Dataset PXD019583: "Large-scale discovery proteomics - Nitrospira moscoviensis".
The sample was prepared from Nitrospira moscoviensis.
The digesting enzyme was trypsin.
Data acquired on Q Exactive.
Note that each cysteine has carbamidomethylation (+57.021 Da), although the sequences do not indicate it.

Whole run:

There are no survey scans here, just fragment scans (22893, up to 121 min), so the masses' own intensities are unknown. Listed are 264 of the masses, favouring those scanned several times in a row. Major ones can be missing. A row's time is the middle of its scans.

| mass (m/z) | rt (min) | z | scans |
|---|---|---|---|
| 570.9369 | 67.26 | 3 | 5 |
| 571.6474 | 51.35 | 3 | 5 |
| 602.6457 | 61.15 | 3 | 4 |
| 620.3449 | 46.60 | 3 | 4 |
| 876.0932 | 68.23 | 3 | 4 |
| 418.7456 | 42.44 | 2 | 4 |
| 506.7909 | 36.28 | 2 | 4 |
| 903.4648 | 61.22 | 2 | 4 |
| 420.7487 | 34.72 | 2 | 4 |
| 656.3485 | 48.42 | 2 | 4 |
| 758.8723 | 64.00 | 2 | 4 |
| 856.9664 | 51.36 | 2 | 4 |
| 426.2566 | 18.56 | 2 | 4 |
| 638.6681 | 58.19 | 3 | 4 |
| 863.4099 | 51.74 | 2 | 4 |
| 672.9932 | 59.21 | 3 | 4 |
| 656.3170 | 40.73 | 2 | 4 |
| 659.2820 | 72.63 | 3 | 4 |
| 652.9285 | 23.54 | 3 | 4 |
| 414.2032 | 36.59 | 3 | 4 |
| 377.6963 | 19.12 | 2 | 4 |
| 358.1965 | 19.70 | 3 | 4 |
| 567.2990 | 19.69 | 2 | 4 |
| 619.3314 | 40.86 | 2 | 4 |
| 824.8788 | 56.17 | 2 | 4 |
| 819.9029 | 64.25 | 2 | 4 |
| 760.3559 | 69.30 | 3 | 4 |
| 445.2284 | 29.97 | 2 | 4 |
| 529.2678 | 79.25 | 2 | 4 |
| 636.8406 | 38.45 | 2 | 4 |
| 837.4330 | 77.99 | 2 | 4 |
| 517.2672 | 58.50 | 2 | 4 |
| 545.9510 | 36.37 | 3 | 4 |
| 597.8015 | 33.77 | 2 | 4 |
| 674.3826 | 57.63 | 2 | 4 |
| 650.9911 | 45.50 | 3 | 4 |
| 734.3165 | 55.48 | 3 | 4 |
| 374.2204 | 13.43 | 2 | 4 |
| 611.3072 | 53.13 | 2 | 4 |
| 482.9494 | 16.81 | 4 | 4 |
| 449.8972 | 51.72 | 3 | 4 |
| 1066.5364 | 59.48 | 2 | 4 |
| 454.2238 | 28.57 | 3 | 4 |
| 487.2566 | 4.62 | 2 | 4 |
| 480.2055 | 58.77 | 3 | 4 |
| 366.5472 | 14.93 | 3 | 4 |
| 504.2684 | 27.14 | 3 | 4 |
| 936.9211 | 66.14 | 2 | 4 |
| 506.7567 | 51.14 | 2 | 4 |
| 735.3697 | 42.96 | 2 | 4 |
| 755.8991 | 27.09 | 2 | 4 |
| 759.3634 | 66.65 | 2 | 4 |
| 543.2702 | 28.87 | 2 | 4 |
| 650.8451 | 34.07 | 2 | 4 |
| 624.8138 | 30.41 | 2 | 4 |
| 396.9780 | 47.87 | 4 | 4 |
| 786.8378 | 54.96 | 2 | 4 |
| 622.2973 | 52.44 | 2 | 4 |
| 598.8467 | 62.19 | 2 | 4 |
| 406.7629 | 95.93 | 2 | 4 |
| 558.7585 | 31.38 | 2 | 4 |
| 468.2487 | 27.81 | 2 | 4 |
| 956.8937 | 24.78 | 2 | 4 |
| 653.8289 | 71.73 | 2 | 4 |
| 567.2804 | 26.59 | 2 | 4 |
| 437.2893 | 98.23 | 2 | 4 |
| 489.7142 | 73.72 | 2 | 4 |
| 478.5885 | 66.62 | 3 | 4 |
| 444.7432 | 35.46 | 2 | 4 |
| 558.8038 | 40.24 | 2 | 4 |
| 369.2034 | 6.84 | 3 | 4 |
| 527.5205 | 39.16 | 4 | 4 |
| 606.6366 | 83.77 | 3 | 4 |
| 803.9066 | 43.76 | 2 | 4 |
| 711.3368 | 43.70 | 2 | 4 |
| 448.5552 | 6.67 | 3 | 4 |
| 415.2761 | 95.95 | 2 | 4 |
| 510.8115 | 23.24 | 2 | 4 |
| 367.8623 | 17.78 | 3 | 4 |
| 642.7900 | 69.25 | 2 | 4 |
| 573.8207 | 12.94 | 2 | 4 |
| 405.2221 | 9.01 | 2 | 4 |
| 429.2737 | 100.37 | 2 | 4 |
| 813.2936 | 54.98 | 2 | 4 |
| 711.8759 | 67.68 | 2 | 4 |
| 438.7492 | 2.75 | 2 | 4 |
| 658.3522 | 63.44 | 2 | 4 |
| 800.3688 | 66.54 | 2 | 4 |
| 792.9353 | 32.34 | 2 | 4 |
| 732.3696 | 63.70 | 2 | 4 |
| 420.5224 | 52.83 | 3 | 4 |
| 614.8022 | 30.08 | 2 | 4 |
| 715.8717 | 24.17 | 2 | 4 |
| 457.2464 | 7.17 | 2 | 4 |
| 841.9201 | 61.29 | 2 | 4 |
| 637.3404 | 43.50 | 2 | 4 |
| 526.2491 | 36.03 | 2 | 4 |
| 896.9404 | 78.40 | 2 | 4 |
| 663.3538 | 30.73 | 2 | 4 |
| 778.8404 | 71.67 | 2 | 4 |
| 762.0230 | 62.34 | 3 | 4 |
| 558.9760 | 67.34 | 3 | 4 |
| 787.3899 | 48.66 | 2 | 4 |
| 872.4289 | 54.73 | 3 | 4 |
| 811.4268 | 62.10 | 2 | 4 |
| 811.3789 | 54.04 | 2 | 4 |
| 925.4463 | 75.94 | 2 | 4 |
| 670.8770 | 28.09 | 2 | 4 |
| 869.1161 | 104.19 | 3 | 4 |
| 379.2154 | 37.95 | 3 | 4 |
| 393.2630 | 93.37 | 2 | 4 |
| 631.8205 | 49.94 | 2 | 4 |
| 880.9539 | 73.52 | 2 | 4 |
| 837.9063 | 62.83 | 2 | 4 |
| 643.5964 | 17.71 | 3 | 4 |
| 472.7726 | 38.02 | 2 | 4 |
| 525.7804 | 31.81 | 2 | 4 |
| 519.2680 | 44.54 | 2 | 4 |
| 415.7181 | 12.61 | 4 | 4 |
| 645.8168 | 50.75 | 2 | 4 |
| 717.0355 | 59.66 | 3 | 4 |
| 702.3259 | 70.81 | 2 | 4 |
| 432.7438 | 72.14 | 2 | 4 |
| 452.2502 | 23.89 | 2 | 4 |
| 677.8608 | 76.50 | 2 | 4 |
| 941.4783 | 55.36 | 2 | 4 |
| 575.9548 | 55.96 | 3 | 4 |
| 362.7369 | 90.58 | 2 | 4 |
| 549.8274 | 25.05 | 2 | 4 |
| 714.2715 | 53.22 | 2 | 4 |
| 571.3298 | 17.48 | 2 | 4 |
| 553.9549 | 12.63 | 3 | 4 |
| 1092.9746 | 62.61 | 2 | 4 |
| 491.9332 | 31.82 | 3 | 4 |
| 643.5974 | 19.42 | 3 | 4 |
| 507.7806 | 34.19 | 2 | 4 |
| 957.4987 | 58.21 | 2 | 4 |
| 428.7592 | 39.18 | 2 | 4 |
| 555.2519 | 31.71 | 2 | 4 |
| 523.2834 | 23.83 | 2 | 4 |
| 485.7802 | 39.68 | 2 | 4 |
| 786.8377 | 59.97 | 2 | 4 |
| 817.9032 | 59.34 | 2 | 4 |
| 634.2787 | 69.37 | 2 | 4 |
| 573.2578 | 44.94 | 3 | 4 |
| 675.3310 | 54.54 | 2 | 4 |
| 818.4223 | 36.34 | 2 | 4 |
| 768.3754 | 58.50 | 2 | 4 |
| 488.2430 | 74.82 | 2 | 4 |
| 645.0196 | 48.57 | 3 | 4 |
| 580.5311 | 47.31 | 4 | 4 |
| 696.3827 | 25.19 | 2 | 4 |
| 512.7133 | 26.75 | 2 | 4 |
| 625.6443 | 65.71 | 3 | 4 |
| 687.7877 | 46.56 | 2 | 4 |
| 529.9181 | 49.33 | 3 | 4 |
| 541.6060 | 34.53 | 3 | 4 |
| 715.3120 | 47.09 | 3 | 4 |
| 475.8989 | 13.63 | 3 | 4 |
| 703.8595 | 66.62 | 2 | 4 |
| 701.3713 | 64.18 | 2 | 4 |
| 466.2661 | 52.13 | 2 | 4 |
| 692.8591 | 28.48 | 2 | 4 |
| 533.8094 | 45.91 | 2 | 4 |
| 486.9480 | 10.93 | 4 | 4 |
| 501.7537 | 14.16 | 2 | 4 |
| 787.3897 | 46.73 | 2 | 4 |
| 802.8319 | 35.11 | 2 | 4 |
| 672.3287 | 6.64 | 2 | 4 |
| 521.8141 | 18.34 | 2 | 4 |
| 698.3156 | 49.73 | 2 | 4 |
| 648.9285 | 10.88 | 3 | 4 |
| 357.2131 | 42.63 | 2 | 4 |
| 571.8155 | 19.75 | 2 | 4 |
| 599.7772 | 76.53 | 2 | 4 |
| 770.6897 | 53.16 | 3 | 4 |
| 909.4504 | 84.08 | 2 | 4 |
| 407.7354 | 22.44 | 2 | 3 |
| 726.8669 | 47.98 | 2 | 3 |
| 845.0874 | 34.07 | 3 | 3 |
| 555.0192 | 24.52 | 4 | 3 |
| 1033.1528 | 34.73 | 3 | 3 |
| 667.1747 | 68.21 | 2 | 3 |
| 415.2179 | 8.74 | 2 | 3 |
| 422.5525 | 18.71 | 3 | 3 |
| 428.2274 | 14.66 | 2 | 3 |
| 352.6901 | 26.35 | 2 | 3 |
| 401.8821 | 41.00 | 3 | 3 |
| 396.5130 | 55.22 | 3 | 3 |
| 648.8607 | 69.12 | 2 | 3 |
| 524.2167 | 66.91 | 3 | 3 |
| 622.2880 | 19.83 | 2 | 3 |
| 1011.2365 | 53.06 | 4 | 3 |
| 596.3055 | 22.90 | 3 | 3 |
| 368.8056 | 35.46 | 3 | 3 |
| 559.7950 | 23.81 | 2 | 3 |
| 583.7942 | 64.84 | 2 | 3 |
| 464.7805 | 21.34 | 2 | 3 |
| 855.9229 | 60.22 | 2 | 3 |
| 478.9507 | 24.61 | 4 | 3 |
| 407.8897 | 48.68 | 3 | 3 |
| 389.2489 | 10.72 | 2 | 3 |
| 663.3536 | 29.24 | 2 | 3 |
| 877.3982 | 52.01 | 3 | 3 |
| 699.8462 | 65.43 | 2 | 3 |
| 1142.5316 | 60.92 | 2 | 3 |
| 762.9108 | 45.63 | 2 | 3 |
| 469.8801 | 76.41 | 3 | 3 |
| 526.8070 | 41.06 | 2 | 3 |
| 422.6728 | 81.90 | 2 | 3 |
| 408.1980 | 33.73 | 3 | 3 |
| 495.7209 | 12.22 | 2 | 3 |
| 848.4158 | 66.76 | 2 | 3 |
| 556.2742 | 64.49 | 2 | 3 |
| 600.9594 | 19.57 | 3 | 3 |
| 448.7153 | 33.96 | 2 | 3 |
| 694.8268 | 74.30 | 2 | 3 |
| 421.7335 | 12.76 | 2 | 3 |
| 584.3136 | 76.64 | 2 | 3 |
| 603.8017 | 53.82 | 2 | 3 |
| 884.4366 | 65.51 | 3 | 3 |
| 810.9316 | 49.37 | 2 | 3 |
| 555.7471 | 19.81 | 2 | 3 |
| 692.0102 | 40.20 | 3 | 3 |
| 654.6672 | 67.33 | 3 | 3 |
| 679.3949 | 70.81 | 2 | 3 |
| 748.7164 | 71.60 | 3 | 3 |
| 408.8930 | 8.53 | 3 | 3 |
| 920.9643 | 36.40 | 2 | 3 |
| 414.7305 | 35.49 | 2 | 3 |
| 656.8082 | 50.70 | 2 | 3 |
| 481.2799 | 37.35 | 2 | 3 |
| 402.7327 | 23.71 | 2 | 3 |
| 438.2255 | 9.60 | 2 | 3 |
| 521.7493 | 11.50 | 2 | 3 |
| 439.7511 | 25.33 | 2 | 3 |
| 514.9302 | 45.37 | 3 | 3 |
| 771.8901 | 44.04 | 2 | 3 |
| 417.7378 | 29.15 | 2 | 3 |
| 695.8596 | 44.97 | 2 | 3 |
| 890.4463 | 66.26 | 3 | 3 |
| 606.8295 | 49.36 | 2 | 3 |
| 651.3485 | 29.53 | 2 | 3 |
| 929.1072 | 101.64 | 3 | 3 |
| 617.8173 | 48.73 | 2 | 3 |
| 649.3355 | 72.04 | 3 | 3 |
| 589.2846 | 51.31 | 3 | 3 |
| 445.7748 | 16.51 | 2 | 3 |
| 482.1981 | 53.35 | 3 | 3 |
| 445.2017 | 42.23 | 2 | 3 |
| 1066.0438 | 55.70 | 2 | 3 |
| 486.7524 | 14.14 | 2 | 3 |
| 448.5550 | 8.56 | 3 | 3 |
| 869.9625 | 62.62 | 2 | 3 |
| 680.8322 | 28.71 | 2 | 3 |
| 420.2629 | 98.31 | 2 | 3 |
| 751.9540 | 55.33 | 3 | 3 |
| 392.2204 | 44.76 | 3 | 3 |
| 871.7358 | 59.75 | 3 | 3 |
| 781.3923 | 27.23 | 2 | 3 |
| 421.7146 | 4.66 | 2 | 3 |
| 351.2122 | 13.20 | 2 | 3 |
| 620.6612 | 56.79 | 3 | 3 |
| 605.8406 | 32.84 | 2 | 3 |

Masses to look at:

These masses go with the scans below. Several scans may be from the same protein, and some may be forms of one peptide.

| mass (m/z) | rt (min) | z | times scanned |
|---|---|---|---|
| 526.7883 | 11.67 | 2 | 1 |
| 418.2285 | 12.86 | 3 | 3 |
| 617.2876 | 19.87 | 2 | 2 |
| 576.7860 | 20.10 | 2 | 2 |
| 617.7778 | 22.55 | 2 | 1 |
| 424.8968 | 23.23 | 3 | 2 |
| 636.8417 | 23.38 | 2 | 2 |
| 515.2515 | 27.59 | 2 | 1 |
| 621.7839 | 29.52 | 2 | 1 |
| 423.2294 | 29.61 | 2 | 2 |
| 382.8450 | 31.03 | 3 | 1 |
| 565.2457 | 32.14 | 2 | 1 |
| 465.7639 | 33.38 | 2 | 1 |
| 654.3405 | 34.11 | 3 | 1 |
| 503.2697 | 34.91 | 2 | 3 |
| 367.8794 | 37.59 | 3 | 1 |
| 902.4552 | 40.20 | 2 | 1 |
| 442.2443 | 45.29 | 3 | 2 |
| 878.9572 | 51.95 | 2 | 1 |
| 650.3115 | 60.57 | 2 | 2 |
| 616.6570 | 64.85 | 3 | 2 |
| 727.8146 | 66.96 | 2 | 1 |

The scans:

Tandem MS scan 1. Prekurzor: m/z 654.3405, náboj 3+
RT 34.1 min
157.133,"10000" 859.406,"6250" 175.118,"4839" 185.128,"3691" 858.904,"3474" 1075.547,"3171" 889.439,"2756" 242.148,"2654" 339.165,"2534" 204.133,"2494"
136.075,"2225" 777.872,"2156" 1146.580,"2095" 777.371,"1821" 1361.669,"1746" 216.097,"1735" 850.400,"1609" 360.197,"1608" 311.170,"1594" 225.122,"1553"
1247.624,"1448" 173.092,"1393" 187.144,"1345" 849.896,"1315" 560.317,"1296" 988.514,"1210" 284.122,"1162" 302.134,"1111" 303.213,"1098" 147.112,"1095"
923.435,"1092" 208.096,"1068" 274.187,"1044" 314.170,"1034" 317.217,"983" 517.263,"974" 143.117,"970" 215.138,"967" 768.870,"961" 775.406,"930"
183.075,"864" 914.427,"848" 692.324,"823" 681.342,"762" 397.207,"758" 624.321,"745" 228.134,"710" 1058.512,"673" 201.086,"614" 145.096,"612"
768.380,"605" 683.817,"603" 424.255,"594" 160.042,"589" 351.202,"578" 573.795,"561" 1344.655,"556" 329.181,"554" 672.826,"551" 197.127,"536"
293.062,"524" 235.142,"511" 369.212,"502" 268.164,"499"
Candidates, best first:
  AIEATINTASVNTNQEKR at M+1 - 99%
Protein: Lipid/polyisoprenoid-binding YceI-like domain-containing protein (NITMOv2_4544, A0A0K2GIZ7)
What each peak is: 175.118 -> y1, 303.213 -> y2, 560.317 -> y4, 775.406 -> y6, 889.439 -> y7, 988.514 -> y8, 1075.547 -> y9, 1146.580 -> y10, 573.795 -> y10(2+), 1247.624 -> y11, 624.321 -> y11(2+), 1361.669 -> y12, 681.342 -> y12(2+), 185.128 -> b2, 314.170 -> b3, 1058.512 -> y9-NH3, 1344.655 -> y12-NH3, 672.826 -> y12-NH3(2+), 157.133 -> a2, 145.096 -> int. AT-CO, 173.092 -> int. AT, 183.075 -> int. EA-H2O, 187.144 -> int. TI-CO, 197.127 -> int. TI-H2O, 201.086 -> int. EA, 215.138 -> int. TI, 216.097 -> int. NT, 228.134 -> int. IN, 284.122 -> int. EAT-H2O, 302.134 -> int. EAT, 311.170 -> int. TIN-H2O, 329.181 -> int. TIN

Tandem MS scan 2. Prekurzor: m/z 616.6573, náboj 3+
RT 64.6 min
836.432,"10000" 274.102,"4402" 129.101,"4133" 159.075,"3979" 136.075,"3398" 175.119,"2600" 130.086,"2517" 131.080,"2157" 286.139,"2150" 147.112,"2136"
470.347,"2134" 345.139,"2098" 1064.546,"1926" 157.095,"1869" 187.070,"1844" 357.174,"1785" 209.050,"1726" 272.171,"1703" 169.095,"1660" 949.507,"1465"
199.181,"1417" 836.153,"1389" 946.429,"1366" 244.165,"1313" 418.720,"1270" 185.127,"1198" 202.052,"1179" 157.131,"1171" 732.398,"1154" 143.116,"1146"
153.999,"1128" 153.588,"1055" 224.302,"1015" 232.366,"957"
Candidates, best first:
  SADAVVGAIDIPIQDAHR - 90%
Protein: Glucose-1-phosphate adenylyltransferase (glgC1, A0A0K2GD78)
What each peak is: 175.119 -> y1, 836.432 -> y7, 418.720 -> y7(2+), 949.507 -> y8, 1064.546 -> y9, 159.075 -> b2, 274.102 -> b3, 345.139 -> b4, 131.080 -> a2, 129.101 -> int. VG-CO, 157.095 -> int. VG, 157.131 -> int. AI-CO, 185.127 -> int. AI, 187.070 -> int. AD, 286.139 -> int. DAV, 357.174 -> int. IQD

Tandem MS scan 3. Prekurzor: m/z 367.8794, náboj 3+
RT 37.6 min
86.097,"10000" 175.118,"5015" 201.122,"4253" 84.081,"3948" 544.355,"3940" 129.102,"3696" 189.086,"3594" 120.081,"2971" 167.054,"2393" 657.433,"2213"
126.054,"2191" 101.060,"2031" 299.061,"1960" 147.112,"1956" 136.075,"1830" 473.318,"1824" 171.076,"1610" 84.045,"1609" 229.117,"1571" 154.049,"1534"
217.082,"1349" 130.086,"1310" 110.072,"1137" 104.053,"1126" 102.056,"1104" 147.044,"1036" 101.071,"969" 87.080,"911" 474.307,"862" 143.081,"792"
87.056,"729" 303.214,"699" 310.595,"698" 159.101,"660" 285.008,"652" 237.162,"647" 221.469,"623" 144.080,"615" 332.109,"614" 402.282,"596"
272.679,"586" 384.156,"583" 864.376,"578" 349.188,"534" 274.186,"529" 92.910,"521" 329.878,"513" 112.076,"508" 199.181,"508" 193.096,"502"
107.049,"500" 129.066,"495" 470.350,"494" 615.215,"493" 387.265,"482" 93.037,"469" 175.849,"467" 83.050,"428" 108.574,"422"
Candidates, best first:
  SEDLLAAVKR - 99%
Protein: Protein PilH (pilH, A0A0K2GBL7)
What each peak is: 175.118 -> y1, 303.214 -> y2, 402.282 -> y3, 473.318 -> y4, 237.162 -> y4(2+), 544.355 -> y5, 272.679 -> y5(2+), 657.433 -> y6, 217.082 -> b2, 332.109 -> b3, 189.086 -> a2, 84.045 -> imm(E-H2O), 84.081 -> imm(K-NH3), 86.097 -> imm(L/I), 102.056 -> imm(E)

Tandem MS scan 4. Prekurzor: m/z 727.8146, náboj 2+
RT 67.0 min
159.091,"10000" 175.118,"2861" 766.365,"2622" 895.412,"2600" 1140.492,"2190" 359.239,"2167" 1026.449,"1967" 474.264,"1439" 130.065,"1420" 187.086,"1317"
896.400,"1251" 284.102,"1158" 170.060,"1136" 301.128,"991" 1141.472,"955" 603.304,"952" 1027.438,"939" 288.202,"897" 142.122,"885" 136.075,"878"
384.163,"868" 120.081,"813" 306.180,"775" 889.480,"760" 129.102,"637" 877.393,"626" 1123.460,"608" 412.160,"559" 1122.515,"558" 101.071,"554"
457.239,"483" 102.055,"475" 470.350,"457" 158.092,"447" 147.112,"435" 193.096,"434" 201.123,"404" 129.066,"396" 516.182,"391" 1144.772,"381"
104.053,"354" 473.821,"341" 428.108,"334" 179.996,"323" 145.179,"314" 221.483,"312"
Candidates, best first:
  GAWNMEYEDALR - 90%
Protein: Putative Sugar nucleotidyltransferase (NITMOv2_0604, A0A0K2G7Y4)
What each peak is: 175.118 -> y1, 288.202 -> y2, 359.239 -> y3, 474.264 -> y4, 603.304 -> y5, 766.365 -> y6, 895.412 -> y7, 1026.449 -> y8, 1140.492 -> y9, 129.066 -> b2, 158.092 -> y1-NH3, 457.239 -> y4-NH3, 877.393 -> y7-H2O, 1123.460 -> y9-NH3, 412.160 -> b4-NH3, 101.071 -> a2, 301.128 -> int. WN, 102.055 -> imm(E), 104.053 -> imm(M), 136.075 -> imm(Y), 159.091 -> imm(W)

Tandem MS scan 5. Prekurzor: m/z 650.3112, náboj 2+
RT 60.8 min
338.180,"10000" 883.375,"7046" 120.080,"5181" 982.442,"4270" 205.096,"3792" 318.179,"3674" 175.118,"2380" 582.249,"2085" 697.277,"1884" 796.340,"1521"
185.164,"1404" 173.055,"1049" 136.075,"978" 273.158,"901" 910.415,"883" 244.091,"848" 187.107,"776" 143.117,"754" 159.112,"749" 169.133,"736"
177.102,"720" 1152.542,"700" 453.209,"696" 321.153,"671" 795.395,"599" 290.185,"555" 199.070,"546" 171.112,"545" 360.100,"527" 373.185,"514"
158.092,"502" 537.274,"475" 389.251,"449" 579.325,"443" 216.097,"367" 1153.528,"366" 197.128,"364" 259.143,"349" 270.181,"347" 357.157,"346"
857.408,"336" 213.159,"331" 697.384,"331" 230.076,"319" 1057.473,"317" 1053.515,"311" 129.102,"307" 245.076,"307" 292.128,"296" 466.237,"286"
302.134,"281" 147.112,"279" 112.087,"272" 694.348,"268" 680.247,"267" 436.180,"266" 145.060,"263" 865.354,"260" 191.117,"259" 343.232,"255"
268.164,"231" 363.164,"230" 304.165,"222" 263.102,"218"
Candidates, best first:
  FGIVSVDEDYR - 99%
Protein: Glucose-1-phosphate adenylyltransferase (glgC1, A0A0K2GD78)
What each peak is: 175.118 -> y1, 338.180 -> y2, 453.209 -> y3, 582.249 -> y4, 697.277 -> y5, 796.340 -> y6, 883.375 -> y7, 982.442 -> y8, 1152.542 -> y10, 205.096 -> b2, 318.179 -> b3, 158.092 -> y1-NH3, 321.153 -> y2-NH3, 436.180 -> y3-NH3, 680.247 -> y5-NH3, 177.102 -> a2, 290.185 -> a3, 143.117 -> int. GI-CO, 159.112 -> int. VS-CO, 171.112 -> int. GI, 185.164 -> int. IV-CO, 187.107 -> int. VS, 213.159 -> int. IV, 245.076 -> int. DE, 270.181 -> int. GIV, 302.134 -> int. SVD, 360.100 -> int. DED, 112.087 -> imm(R-NH3), 120.080 -> imm(F), 136.075 -> imm(Y)

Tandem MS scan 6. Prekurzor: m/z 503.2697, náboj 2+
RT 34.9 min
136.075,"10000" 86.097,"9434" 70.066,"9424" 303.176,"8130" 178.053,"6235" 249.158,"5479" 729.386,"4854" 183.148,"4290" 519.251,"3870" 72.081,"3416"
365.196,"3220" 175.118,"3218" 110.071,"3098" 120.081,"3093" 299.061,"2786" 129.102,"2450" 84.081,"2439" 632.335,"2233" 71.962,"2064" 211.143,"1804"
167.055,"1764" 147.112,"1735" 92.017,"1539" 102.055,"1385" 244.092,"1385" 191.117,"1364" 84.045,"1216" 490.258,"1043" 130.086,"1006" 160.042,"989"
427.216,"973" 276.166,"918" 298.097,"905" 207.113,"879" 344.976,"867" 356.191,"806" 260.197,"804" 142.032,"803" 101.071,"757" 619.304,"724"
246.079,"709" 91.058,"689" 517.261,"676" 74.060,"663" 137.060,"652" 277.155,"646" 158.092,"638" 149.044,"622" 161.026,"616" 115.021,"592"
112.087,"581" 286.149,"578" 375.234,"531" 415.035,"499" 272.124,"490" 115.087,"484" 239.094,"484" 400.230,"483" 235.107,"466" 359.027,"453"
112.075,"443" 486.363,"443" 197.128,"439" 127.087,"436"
Candidates, best first:
  LYPLTDQR - 99%
Protein: Glucose-1-phosphate adenylyltransferase (glgC1, A0A0K2GD78)
What each peak is: 175.118 -> y1, 303.176 -> y2, 519.251 -> y4, 632.335 -> y5, 729.386 -> y6, 365.196 -> y6(2+), 277.155 -> b2, 158.092 -> y1-NH3, 286.149 -> y2-NH3, 356.191 -> b3-H2O, 249.158 -> a2, 183.148 -> int. PL-CO, 211.143 -> int. PL, 244.092 -> int. DQ, 427.216 -> int. PLTD, 70.066 -> imm(P), 74.060 -> imm(T), 84.045 -> imm(Q-NH3), 86.097 -> imm(L/I), 101.071 -> imm(Q), 112.087 -> imm(R-NH3), 136.075 -> imm(Y)

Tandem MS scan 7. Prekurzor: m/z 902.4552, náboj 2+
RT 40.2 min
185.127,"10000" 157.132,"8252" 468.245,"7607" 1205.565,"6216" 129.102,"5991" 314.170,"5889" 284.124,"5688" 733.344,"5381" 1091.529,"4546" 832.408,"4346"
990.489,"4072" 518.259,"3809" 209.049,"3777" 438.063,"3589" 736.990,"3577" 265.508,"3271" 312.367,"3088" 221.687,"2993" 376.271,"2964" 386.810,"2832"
Candidates, best first:
  AIEATINTASVNTNQEK - 99%
Protein: Lipid/polyisoprenoid-binding YceI-like domain-containing protein (NITMOv2_4544, A0A0K2GIZ7)
What each peak is: 518.259 -> y4, 733.344 -> y6, 832.408 -> y7, 990.489 -> y9, 1091.529 -> y10, 1205.565 -> y11, 185.127 -> b2, 314.170 -> b3, 129.102 -> y1-H2O, 468.245 -> b5-H2O, 157.132 -> a2

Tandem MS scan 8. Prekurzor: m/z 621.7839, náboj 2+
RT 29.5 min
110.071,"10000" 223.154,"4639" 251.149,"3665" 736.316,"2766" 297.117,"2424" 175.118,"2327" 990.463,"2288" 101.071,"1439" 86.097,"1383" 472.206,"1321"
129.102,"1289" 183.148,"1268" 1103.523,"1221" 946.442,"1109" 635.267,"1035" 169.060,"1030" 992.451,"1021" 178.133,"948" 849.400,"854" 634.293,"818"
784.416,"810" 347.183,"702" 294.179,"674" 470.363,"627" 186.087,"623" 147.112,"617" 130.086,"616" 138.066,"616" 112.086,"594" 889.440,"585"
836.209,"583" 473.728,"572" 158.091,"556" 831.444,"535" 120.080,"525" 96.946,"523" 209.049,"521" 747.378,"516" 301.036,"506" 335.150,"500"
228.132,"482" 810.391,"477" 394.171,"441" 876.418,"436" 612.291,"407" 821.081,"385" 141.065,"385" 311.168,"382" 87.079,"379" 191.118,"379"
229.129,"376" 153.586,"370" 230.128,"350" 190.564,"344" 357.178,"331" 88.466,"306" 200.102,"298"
Candidates, best first:
  (-17.03)-QGQPLTYHCR - 99%
Protein: histidine kinase (NITMOv2_3256, A0A0K2GFC2)
What each peak is: 175.118 -> y1, 335.150 -> y2, 472.206 -> y3, 635.267 -> y4, 736.316 -> y5, 849.400 -> y6, 473.728 -> y7(2+), 169.060 -> b2, 297.117 -> b3, 394.171 -> b4, 158.091 -> y1-NH3, 141.065 -> a2, 186.087 -> int. GQ, 86.097 -> imm(L/I), 101.071 -> imm(Q), 110.071 -> imm(H), 112.086 -> imm(R-NH3)
Probably co-isolated: HLNELMEQAR, charge 2, m/z 620.81; its peaks: 251.149 -> b2, 634.293 -> y5, 747.378 -> y6, 876.418 -> y7, 990.463 -> y8

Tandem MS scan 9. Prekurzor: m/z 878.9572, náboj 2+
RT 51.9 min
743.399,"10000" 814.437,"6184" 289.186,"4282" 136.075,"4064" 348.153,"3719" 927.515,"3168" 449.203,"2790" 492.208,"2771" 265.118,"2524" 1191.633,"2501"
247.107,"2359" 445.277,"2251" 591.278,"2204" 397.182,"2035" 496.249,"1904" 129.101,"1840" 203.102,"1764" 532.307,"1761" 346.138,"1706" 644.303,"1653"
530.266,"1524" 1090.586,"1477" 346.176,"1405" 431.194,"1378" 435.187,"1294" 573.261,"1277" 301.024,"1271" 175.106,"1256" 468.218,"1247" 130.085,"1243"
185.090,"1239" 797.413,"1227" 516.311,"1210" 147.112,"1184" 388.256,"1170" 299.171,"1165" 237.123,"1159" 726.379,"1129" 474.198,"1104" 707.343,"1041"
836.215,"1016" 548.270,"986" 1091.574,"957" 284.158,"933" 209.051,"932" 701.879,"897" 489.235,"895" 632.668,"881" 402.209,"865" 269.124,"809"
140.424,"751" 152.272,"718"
Candidates, best first:
  TTYTVTYIAPNGQVTK - 99%
Protein: 2Fe-2S ferredoxin (fdxB, A0A0K2GI98)
What each peak is: 147.112 -> y1, 532.307 -> y5, 743.399 -> y7, 814.437 -> y8, 927.515 -> y9, 1090.586 -> y10, 1191.633 -> y11, 203.102 -> b2, 129.101 -> y1-H2O, 130.085 -> y1-NH3, 726.379 -> y7-NH3, 797.413 -> y8-NH3, 185.090 -> b2-H2O, 348.153 -> b3-H2O, 449.203 -> b4-H2O, 548.270 -> b5-H2O, 175.106 -> a2, 237.123 -> int. TY-CO, 247.107 -> int. TY-H2O, 265.118 -> int. TY, 269.124 -> int. PNG, 397.182 -> int. PNGQ, 496.249 -> int. PNGQV, 136.075 -> imm(Y)

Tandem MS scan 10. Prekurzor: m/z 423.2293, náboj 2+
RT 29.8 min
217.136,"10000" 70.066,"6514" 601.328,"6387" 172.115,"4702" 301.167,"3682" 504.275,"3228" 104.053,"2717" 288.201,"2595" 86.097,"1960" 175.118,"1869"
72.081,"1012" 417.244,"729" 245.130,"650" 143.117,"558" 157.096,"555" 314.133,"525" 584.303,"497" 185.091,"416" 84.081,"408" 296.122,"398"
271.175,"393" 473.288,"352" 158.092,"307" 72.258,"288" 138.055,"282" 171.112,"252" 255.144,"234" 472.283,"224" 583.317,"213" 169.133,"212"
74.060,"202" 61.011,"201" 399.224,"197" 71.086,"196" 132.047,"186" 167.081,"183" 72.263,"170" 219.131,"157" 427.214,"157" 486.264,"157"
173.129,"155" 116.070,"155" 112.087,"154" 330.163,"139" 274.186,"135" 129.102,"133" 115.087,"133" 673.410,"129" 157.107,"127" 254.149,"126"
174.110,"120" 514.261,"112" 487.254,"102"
Candidates, best first:
  MIPSELR - 99%
Protein: Glycine cleavage system H protein (gcvH, A0A0K2GBJ0)
What each peak is: 175.118 -> y1, 288.201 -> y2, 417.244 -> y3, 504.275 -> y4, 601.328 -> y5, 301.167 -> y5(2+), 245.130 -> b2, 157.107 -> y1-H2O, 158.092 -> y1-NH3, 271.175 -> y2-NH3, 486.264 -> y4-H2O, 487.254 -> y4-NH3, 583.317 -> y5-H2O, 584.303 -> y5-NH3, 217.136 -> a2, 157.096 -> int. PS-CO, 167.081 -> int. PS-H2O, 185.091 -> int. PS, 296.122 -> int. PSE-H2O, 314.133 -> int. PSE, 330.163 -> int. SEL, 427.214 -> int. IPSE, 70.066 -> imm(P), 86.097 -> imm(L/I), 104.053 -> imm(M), 112.087 -> imm(R-NH3)

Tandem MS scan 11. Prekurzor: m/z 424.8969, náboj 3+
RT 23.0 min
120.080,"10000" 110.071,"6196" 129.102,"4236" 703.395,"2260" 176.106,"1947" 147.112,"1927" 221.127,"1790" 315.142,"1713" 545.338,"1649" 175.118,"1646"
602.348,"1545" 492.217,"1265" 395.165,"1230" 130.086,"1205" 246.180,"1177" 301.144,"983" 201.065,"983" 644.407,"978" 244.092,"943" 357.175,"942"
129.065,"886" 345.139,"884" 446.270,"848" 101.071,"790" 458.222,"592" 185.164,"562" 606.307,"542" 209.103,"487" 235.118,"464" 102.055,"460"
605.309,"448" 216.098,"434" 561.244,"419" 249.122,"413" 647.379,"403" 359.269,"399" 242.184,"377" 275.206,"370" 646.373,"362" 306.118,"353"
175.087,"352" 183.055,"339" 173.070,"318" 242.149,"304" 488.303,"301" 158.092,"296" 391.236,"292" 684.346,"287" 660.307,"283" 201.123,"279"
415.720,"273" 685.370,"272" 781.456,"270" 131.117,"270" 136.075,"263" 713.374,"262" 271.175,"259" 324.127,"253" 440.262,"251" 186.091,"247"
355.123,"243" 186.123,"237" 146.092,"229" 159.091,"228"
Candidates, best first:
  HADAPHVVASLR - 99%
Protein: Putative Sugar nucleotidyltransferase (NITMOv2_0604, A0A0K2G7Y4)
What each peak is: 175.118 -> y1, 446.270 -> y4, 545.338 -> y5, 644.407 -> y6, 781.456 -> y7, 391.236 -> y7(2+), 209.103 -> b2, 324.127 -> b3, 395.165 -> b4, 492.217 -> b5, 315.142 -> b6(2+), 158.092 -> y1-NH3, 271.175 -> y2-NH3, 306.118 -> b3-H2O, 110.071 -> imm(H)

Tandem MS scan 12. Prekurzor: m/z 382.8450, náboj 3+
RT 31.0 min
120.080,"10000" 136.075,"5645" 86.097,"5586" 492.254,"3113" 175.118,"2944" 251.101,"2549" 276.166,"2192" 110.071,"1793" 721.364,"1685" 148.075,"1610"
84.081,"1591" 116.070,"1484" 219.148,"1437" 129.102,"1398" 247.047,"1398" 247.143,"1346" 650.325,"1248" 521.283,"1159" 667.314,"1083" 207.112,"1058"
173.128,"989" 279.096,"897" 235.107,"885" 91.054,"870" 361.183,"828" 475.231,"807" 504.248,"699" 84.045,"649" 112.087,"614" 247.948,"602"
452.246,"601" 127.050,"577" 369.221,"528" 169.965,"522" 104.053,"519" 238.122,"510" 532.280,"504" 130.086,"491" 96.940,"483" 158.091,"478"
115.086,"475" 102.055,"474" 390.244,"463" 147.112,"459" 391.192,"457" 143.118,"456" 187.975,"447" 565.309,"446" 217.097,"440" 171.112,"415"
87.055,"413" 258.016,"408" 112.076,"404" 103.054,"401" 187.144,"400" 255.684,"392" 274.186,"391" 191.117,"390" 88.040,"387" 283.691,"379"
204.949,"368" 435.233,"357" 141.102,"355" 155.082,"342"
Candidates, best first:
  FDYAEMSKR - 99%
Protein: Putative Toluene tolerance-type auxiliary component of ABC-type transport system (NITMOv2_3929, A0A0K2GHH4)
What each peak is: 175.118 -> y1, 390.244 -> y3, 521.283 -> y4, 650.325 -> y5, 721.364 -> y6, 361.183 -> y6(2+), 158.091 -> y1-NH3, 235.107 -> a2, 84.045 -> imm(E-H2O), 84.081 -> imm(K-NH3), 88.040 -> imm(D), 102.055 -> imm(E), 104.053 -> imm(M), 112.087 -> imm(R-NH3), 120.080 -> imm(F), 136.075 -> imm(Y)

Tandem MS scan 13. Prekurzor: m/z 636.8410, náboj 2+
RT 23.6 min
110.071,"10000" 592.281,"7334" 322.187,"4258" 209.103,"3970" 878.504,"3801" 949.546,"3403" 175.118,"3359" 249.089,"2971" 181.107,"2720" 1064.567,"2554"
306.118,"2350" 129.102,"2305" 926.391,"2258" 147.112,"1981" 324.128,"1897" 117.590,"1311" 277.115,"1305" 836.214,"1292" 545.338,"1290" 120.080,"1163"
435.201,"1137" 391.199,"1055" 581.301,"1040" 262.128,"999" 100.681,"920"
The same neutral mass as scan 11, at another charge. The peaks in common include scan 11's b2, b3, y1 and y5.
Candidates, best first:
  HADAPHVVASLR - 90%
Protein: Putative Sugar nucleotidyltransferase (NITMOv2_0604, A0A0K2G7Y4)
What each peak is: 175.118 -> y1, 545.338 -> y5, 878.504 -> y8, 949.546 -> y9, 1064.567 -> y10, 209.103 -> b2, 324.128 -> b3, 306.118 -> b3-H2O, 181.107 -> a2, 110.071 -> imm(H)

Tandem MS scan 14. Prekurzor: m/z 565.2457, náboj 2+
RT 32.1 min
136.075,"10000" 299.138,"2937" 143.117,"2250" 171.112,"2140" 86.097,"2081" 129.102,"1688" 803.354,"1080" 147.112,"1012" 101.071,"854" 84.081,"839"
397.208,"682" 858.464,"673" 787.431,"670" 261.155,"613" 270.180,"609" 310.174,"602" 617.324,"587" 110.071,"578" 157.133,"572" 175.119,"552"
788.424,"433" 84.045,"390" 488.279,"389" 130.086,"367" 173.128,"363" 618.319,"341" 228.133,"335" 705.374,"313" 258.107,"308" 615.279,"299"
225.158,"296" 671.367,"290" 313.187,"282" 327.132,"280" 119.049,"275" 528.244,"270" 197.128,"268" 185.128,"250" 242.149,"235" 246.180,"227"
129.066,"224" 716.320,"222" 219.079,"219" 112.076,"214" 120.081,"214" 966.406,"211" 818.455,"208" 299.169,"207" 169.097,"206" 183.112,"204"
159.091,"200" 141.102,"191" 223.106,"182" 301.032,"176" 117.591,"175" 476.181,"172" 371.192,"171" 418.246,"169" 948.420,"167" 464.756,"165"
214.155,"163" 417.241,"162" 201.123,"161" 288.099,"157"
Candidates, best first:
  YYSTSMSYK - 99%
Protein: Uncharacterized protein (NITMOv2_1725, A0A0K2GB22)
What each peak is: 147.112 -> y1, 310.174 -> y2, 397.208 -> y3, 528.244 -> y4, 615.279 -> y5, 716.320 -> y6, 803.354 -> y7, 966.406 -> y8, 327.132 -> b2, 129.102 -> y1-H2O, 130.086 -> y1-NH3, 299.138 -> a2, 219.079 -> int. SM, 84.081 -> imm(K-NH3), 136.075 -> imm(Y)

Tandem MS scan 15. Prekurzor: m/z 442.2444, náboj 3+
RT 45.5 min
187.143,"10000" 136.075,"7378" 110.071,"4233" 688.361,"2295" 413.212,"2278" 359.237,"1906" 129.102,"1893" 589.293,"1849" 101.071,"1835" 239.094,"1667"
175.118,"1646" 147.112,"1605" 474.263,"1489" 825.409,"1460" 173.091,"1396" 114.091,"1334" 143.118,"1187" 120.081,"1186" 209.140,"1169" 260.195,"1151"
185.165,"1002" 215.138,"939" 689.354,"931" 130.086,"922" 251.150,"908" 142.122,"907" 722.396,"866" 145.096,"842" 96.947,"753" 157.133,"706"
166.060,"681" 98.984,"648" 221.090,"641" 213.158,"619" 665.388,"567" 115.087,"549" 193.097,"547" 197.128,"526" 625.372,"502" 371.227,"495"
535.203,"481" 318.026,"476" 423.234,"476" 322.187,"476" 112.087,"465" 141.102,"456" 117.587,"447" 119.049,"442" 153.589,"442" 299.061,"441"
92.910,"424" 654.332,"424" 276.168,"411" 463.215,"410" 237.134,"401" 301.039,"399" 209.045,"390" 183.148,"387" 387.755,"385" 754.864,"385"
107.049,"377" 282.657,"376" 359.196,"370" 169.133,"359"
Candidates, best first:
  TITAIHVDDLAR - 99%
Protein: Uncharacterized protein (NITMOv2_1725, A0A0K2GB22)
What each peak is: 175.118 -> y1, 359.237 -> y3, 474.263 -> y4, 589.293 -> y5, 688.361 -> y6, 825.409 -> y7, 413.212 -> y7(2+), 215.138 -> b2, 197.128 -> b2-H2O, 187.143 -> a2, 322.187 -> int. AIH, 423.234 -> int. TAIH, 110.071 -> imm(H), 112.087 -> imm(R-NH3)

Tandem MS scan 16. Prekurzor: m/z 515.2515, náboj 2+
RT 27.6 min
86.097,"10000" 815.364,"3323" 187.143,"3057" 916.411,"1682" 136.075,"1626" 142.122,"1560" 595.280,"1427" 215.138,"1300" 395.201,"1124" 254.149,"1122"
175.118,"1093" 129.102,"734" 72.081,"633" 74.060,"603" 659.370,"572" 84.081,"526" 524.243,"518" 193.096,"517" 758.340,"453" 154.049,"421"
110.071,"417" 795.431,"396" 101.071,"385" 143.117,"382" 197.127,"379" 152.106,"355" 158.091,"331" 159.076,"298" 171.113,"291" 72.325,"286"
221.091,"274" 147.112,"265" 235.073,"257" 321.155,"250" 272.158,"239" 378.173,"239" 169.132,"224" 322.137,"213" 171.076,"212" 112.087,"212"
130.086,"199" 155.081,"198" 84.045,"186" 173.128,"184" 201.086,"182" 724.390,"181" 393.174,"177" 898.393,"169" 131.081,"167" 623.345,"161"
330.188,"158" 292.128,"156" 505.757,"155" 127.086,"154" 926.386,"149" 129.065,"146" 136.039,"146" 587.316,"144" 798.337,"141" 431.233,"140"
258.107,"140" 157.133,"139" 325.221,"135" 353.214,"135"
Candidates, best first:
  ITGYAEGYR - 99%
Protein: Uncharacterized protein (NITMOv2_1725, A0A0K2GB22)
What each peak is: 175.118 -> y1, 395.201 -> y3, 524.243 -> y4, 595.280 -> y5, 758.340 -> y6, 815.364 -> y7, 916.411 -> y8, 215.138 -> b2, 272.158 -> b3, 158.091 -> y1-NH3, 321.155 -> y2-NH3, 378.173 -> y3-NH3, 798.337 -> y7-NH3, 898.393 -> y8-H2O, 197.127 -> b2-H2O, 254.149 -> b3-H2O, 187.143 -> a2, 131.081 -> int. TG-CO, 159.076 -> int. TG, 193.096 -> int. GY-CO, 201.086 -> int. AE, 221.091 -> int. GY, 258.107 -> int. AEG, 292.128 -> int. GYA, 322.137 -> int. TGY, 393.174 -> int. TGYA, 74.060 -> imm(T), 84.045 -> imm(E-H2O), 86.097 -> imm(L/I), 112.087 -> imm(R-NH3), 136.075 -> imm(Y)

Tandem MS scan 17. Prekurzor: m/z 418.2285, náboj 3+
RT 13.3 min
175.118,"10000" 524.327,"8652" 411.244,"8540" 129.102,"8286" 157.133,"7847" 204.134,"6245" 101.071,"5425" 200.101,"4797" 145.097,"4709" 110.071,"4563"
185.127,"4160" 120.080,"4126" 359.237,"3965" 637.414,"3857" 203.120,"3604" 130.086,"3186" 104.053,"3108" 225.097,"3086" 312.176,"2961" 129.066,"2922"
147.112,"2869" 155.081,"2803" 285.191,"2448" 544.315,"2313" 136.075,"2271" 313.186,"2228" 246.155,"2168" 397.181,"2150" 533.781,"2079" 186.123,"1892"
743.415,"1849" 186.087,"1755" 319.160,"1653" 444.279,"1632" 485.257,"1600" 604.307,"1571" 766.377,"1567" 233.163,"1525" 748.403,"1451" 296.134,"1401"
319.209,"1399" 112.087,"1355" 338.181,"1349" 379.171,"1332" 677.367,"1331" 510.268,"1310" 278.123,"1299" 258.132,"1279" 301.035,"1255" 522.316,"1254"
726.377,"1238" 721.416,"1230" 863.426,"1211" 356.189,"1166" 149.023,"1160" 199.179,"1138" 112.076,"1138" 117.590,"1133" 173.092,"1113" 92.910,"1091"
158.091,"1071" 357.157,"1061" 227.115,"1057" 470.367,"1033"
Candidates, best first:
  TASHIAQGQIAR - 99%
Protein: Protein TolQ (tolQ, A0A0K2GHI7)
What each peak is: 175.118 -> y1, 246.155 -> y2, 359.237 -> y3, 544.315 -> y5, 743.415 -> y7, 173.092 -> b2, 397.181 -> b4, 510.268 -> b5, 766.377 -> b8, 158.091 -> y1-NH3, 726.377 -> y7-NH3, 155.081 -> b2-H2O, 379.171 -> b4-H2O, 145.097 -> a2, 278.123 -> int. ASH-H2O, 296.134 -> int. ASH, 338.181 -> int. SHI, 101.071 -> imm(Q), 110.071 -> imm(H), 112.087 -> imm(R-NH3)
Probably co-isolated: AGALLVHR, charge 2, m/z 418.76; its peaks: 129.066 -> b2, 200.101 -> b3, 312.176 -> y2, 313.186 -> b4, 411.244 -> y3, 524.327 -> y4, 637.414 -> y5

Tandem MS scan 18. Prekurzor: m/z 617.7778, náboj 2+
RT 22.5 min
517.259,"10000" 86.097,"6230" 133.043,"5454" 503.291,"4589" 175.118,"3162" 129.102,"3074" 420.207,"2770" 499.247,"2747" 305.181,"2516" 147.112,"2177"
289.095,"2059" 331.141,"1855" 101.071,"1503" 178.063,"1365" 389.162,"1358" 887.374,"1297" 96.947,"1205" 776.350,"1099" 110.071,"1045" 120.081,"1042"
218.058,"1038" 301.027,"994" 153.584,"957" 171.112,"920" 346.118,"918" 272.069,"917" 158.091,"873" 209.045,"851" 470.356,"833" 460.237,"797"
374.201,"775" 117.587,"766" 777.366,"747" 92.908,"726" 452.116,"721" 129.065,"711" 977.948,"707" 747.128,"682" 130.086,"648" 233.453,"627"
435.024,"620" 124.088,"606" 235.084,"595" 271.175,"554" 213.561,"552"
Candidates, best first:
  LGCQCVPN(+0.98)GTK - 99%
Protein: 2Fe-2S ferredoxin (fdxB, A0A0K2GI98)
What each peak is: 147.112 -> y1, 305.181 -> y3, 420.207 -> y4, 517.259 -> y5, 776.350 -> y7, 171.112 -> b2, 331.141 -> b3, 129.102 -> y1-H2O, 130.086 -> y1-NH3, 499.247 -> y5-H2O, 218.058 -> int. GC, 289.095 -> int. CQ, 346.118 -> int. GCQ, 86.097 -> imm(L/I), 101.071 -> imm(Q), 133.043 -> imm(C(cam))

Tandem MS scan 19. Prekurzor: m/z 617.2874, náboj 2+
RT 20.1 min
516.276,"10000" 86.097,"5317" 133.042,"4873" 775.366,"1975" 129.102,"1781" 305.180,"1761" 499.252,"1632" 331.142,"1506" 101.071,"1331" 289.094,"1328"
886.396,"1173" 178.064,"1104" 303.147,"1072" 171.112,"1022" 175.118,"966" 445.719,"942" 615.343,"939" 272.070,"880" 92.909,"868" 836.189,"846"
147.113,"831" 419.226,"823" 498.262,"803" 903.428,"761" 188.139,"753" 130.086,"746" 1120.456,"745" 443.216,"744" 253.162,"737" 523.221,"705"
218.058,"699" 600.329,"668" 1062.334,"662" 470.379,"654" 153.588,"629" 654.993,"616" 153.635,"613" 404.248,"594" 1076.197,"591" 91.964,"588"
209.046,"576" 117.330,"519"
Relative to scan 18, this peptide measures about 0.98 Da lighter. The peaks in common include that scan's b2, b3, y1 and y3. Moved by the same mass: that scan's y4 to 419.226, y5 to 516.276, y7 to 775.366.
Candidates, best first:
  LGCQCVPNGTK - 99%
Protein: 2Fe-2S ferredoxin (fdxB, A0A0K2GI98)
What each peak is: 147.113 -> y1, 305.180 -> y3, 419.226 -> y4, 516.276 -> y5, 615.343 -> y6, 775.366 -> y7, 903.428 -> y8, 171.112 -> b2, 331.142 -> b3, 129.102 -> y1-H2O, 130.086 -> y1-NH3, 498.262 -> y5-H2O, 499.252 -> y5-NH3, 886.396 -> y8-NH3, 443.216 -> y8-H2O(2+), 303.147 -> a3, 218.058 -> int. GC, 289.094 -> int. CQ, 86.097 -> imm(L/I), 101.071 -> imm(Q), 133.042 -> imm(C(cam))

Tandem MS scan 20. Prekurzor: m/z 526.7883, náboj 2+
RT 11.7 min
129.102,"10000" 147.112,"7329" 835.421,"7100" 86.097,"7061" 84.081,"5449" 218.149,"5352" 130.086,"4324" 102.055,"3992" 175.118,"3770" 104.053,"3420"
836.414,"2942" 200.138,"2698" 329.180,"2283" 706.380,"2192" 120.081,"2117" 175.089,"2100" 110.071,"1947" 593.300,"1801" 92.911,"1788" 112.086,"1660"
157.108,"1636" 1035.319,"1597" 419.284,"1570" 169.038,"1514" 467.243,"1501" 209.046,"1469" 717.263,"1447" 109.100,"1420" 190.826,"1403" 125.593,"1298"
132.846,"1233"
Candidates, best first:
  RYATTLEAK - 99%
Protein: Uncharacterized protein (NITMOv2_1725, A0A0K2GB22)
What each peak is: 147.112 -> y1, 218.149 -> y2, 593.300 -> b5, 706.380 -> b6, 835.421 -> b7, 129.102 -> y1-H2O, 130.086 -> y1-NH3, 200.138 -> y2-H2O, 329.180 -> y3-H2O, 84.081 -> imm(K-NH3), 86.097 -> imm(L/I), 102.055 -> imm(E), 112.086 -> imm(R-NH3)

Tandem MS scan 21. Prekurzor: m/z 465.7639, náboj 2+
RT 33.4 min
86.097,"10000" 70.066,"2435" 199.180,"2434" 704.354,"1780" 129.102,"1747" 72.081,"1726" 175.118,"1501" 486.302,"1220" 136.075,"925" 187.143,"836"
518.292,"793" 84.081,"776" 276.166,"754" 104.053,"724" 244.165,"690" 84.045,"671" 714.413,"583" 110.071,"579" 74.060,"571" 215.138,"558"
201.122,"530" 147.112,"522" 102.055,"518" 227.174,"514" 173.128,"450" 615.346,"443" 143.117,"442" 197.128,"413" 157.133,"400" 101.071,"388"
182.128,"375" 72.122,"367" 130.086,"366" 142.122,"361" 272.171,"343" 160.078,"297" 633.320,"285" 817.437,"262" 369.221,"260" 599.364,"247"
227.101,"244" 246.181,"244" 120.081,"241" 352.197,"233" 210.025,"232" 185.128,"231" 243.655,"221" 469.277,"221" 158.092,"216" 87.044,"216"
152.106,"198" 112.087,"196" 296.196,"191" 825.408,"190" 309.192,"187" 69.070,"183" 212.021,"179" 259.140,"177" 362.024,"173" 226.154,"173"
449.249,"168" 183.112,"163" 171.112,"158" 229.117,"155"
Candidates, best first:
  IIADLETR - 99%
Protein: Uncharacterized protein (NITMOv2_1725, A0A0K2GB22)
What each peak is: 175.118 -> y1, 276.166 -> y2, 518.292 -> y4, 633.320 -> y5, 704.354 -> y6, 817.437 -> y7, 227.174 -> b2, 158.092 -> y1-NH3, 259.140 -> y2-NH3, 199.180 -> a2, 157.133 -> int. IA-CO, 185.128 -> int. IA, 201.122 -> int. DL-CO, 229.117 -> int. DL, 74.060 -> imm(T), 84.045 -> imm(E-H2O), 86.097 -> imm(L/I), 102.055 -> imm(E), 112.087 -> imm(R-NH3)

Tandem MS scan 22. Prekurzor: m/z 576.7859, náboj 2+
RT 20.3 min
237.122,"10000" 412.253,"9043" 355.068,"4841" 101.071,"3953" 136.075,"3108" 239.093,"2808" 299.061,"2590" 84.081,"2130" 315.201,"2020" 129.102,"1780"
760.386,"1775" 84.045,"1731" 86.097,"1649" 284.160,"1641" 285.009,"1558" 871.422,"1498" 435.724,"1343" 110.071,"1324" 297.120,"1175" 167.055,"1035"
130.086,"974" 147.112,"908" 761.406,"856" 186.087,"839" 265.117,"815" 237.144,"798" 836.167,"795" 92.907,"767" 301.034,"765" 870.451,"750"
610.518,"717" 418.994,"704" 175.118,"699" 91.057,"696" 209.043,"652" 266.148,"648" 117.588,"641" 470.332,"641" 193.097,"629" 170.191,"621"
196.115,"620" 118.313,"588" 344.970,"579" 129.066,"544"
Candidates, best first:
  TYQGQYPPAK - 99%
Protein: Glucose-1-phosphate adenylyltransferase (glgC1, A0A0K2GD78)
What each peak is: 147.112 -> y1, 315.201 -> y3, 412.253 -> y4, 760.386 -> y7, 265.117 -> b2, 129.102 -> y1-H2O, 130.086 -> y1-NH3, 871.422 -> y8-NH3, 237.122 -> a2, 186.087 -> int. QG, 266.148 -> int. PPA, 84.045 -> imm(Q-NH3), 84.081 -> imm(K-NH3), 101.071 -> imm(Q), 136.075 -> imm(Y)

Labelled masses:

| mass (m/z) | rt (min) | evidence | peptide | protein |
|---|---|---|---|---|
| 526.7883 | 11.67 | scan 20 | RYATTLEAK | Uncharacterized protein (A0A0K2GB22) |
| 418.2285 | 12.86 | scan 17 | TASHIAQGQIAR | tolQ |
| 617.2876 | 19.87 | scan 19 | LGCQCVPNGTK | fdxB |
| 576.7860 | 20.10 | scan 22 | TYQGQYPPAK | glgC1 |
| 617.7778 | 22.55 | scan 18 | LGCQCVPN(+0.98)GTK | fdxB |
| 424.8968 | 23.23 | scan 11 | HADAPHVVASLR | Putative Sugar nucleotidyltransferase (A0A0K2G7Y4) |
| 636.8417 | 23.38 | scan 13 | HADAPHVVASLR | Putative Sugar nucleotidyltransferase (A0A0K2G7Y4) |
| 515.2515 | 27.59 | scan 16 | ITGYAEGYR | Uncharacterized protein (A0A0K2GB22) |
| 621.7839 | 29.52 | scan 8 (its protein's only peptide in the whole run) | (-17.03)-QGQPLTYHCR | histidine kinase (A0A0K2GFC2) (rests on one peptide) |
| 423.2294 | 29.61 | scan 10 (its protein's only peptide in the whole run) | MIPSELR | gcvH (rests on one peptide) |
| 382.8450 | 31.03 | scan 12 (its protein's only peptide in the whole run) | FDYAEMSKR | Putative Toluene tolerance-type auxiliary component of ABC-type transport system (A0A0K2GHH4) (rests on one peptide) |
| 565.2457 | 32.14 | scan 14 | YYSTSMSYK | Uncharacterized protein (A0A0K2GB22) |
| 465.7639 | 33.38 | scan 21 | IIADLETR | Uncharacterized protein (A0A0K2GB22) |
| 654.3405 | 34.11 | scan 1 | AIEATINTASVNTNQEKR at M+1 | Lipid/polyisoprenoid-binding YceI-like domain-containing protein (A0A0K2GIZ7) |
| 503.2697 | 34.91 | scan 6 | LYPLTDQR | glgC1 |
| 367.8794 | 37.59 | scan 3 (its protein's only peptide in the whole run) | SEDLLAAVKR | pilH (rests on one peptide) |
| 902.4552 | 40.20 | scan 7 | AIEATINTASVNTNQEK | Lipid/polyisoprenoid-binding YceI-like domain-containing protein (A0A0K2GIZ7) |
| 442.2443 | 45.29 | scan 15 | TITAIHVDDLAR | Uncharacterized protein (A0A0K2GB22) |
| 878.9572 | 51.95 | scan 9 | TTYTVTYIAPNGQVTK | fdxB |
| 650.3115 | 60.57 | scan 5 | FGIVSVDEDYR | glgC1 |
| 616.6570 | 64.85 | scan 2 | SADAVVGAIDIPIQDAHR | glgC1 |
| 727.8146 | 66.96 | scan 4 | GAWNMEYEDALR | Putative Sugar nucleotidyltransferase (A0A0K2G7Y4) |

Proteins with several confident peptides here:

- Scans 1 and 7: 2 peptides of Lipid/polyisoprenoid-binding YceI-like domain-containing protein (NITMOv2_4544, A0A0K2GIZ7). These scans cover residues 74-91 of its 203 residues.
- Scans 2, 5, 6 and 22: 4 peptides of Glucose-1-phosphate adenylyltransferase (glgC1, A0A0K2GD78). These scans cover residues 17-24, 143-171 and 286-295 of its 412 residues.
- Scans 4, 11 and 13: 2 peptides of Putative Sugar nucleotidyltransferase (NITMOv2_0604, A0A0K2G7Y4). These scans cover residues 173-184 and 190-201 of its 239 residues.
- Scans 9, 18 and 19: 2 peptides of 2Fe-2S ferredoxin (fdxB, A0A0K2GI98). These scans cover residues 18-33 and 110-120 of its 138 residues.
- Scans 14, 15, 16, 20 and 21: 5 peptides of Uncharacterized protein (NITMOv2_1725, A0A0K2GB22). These scans cover residues 136-144, 300-308, 459-466, 630-638 and 705-716 of its 851 residues.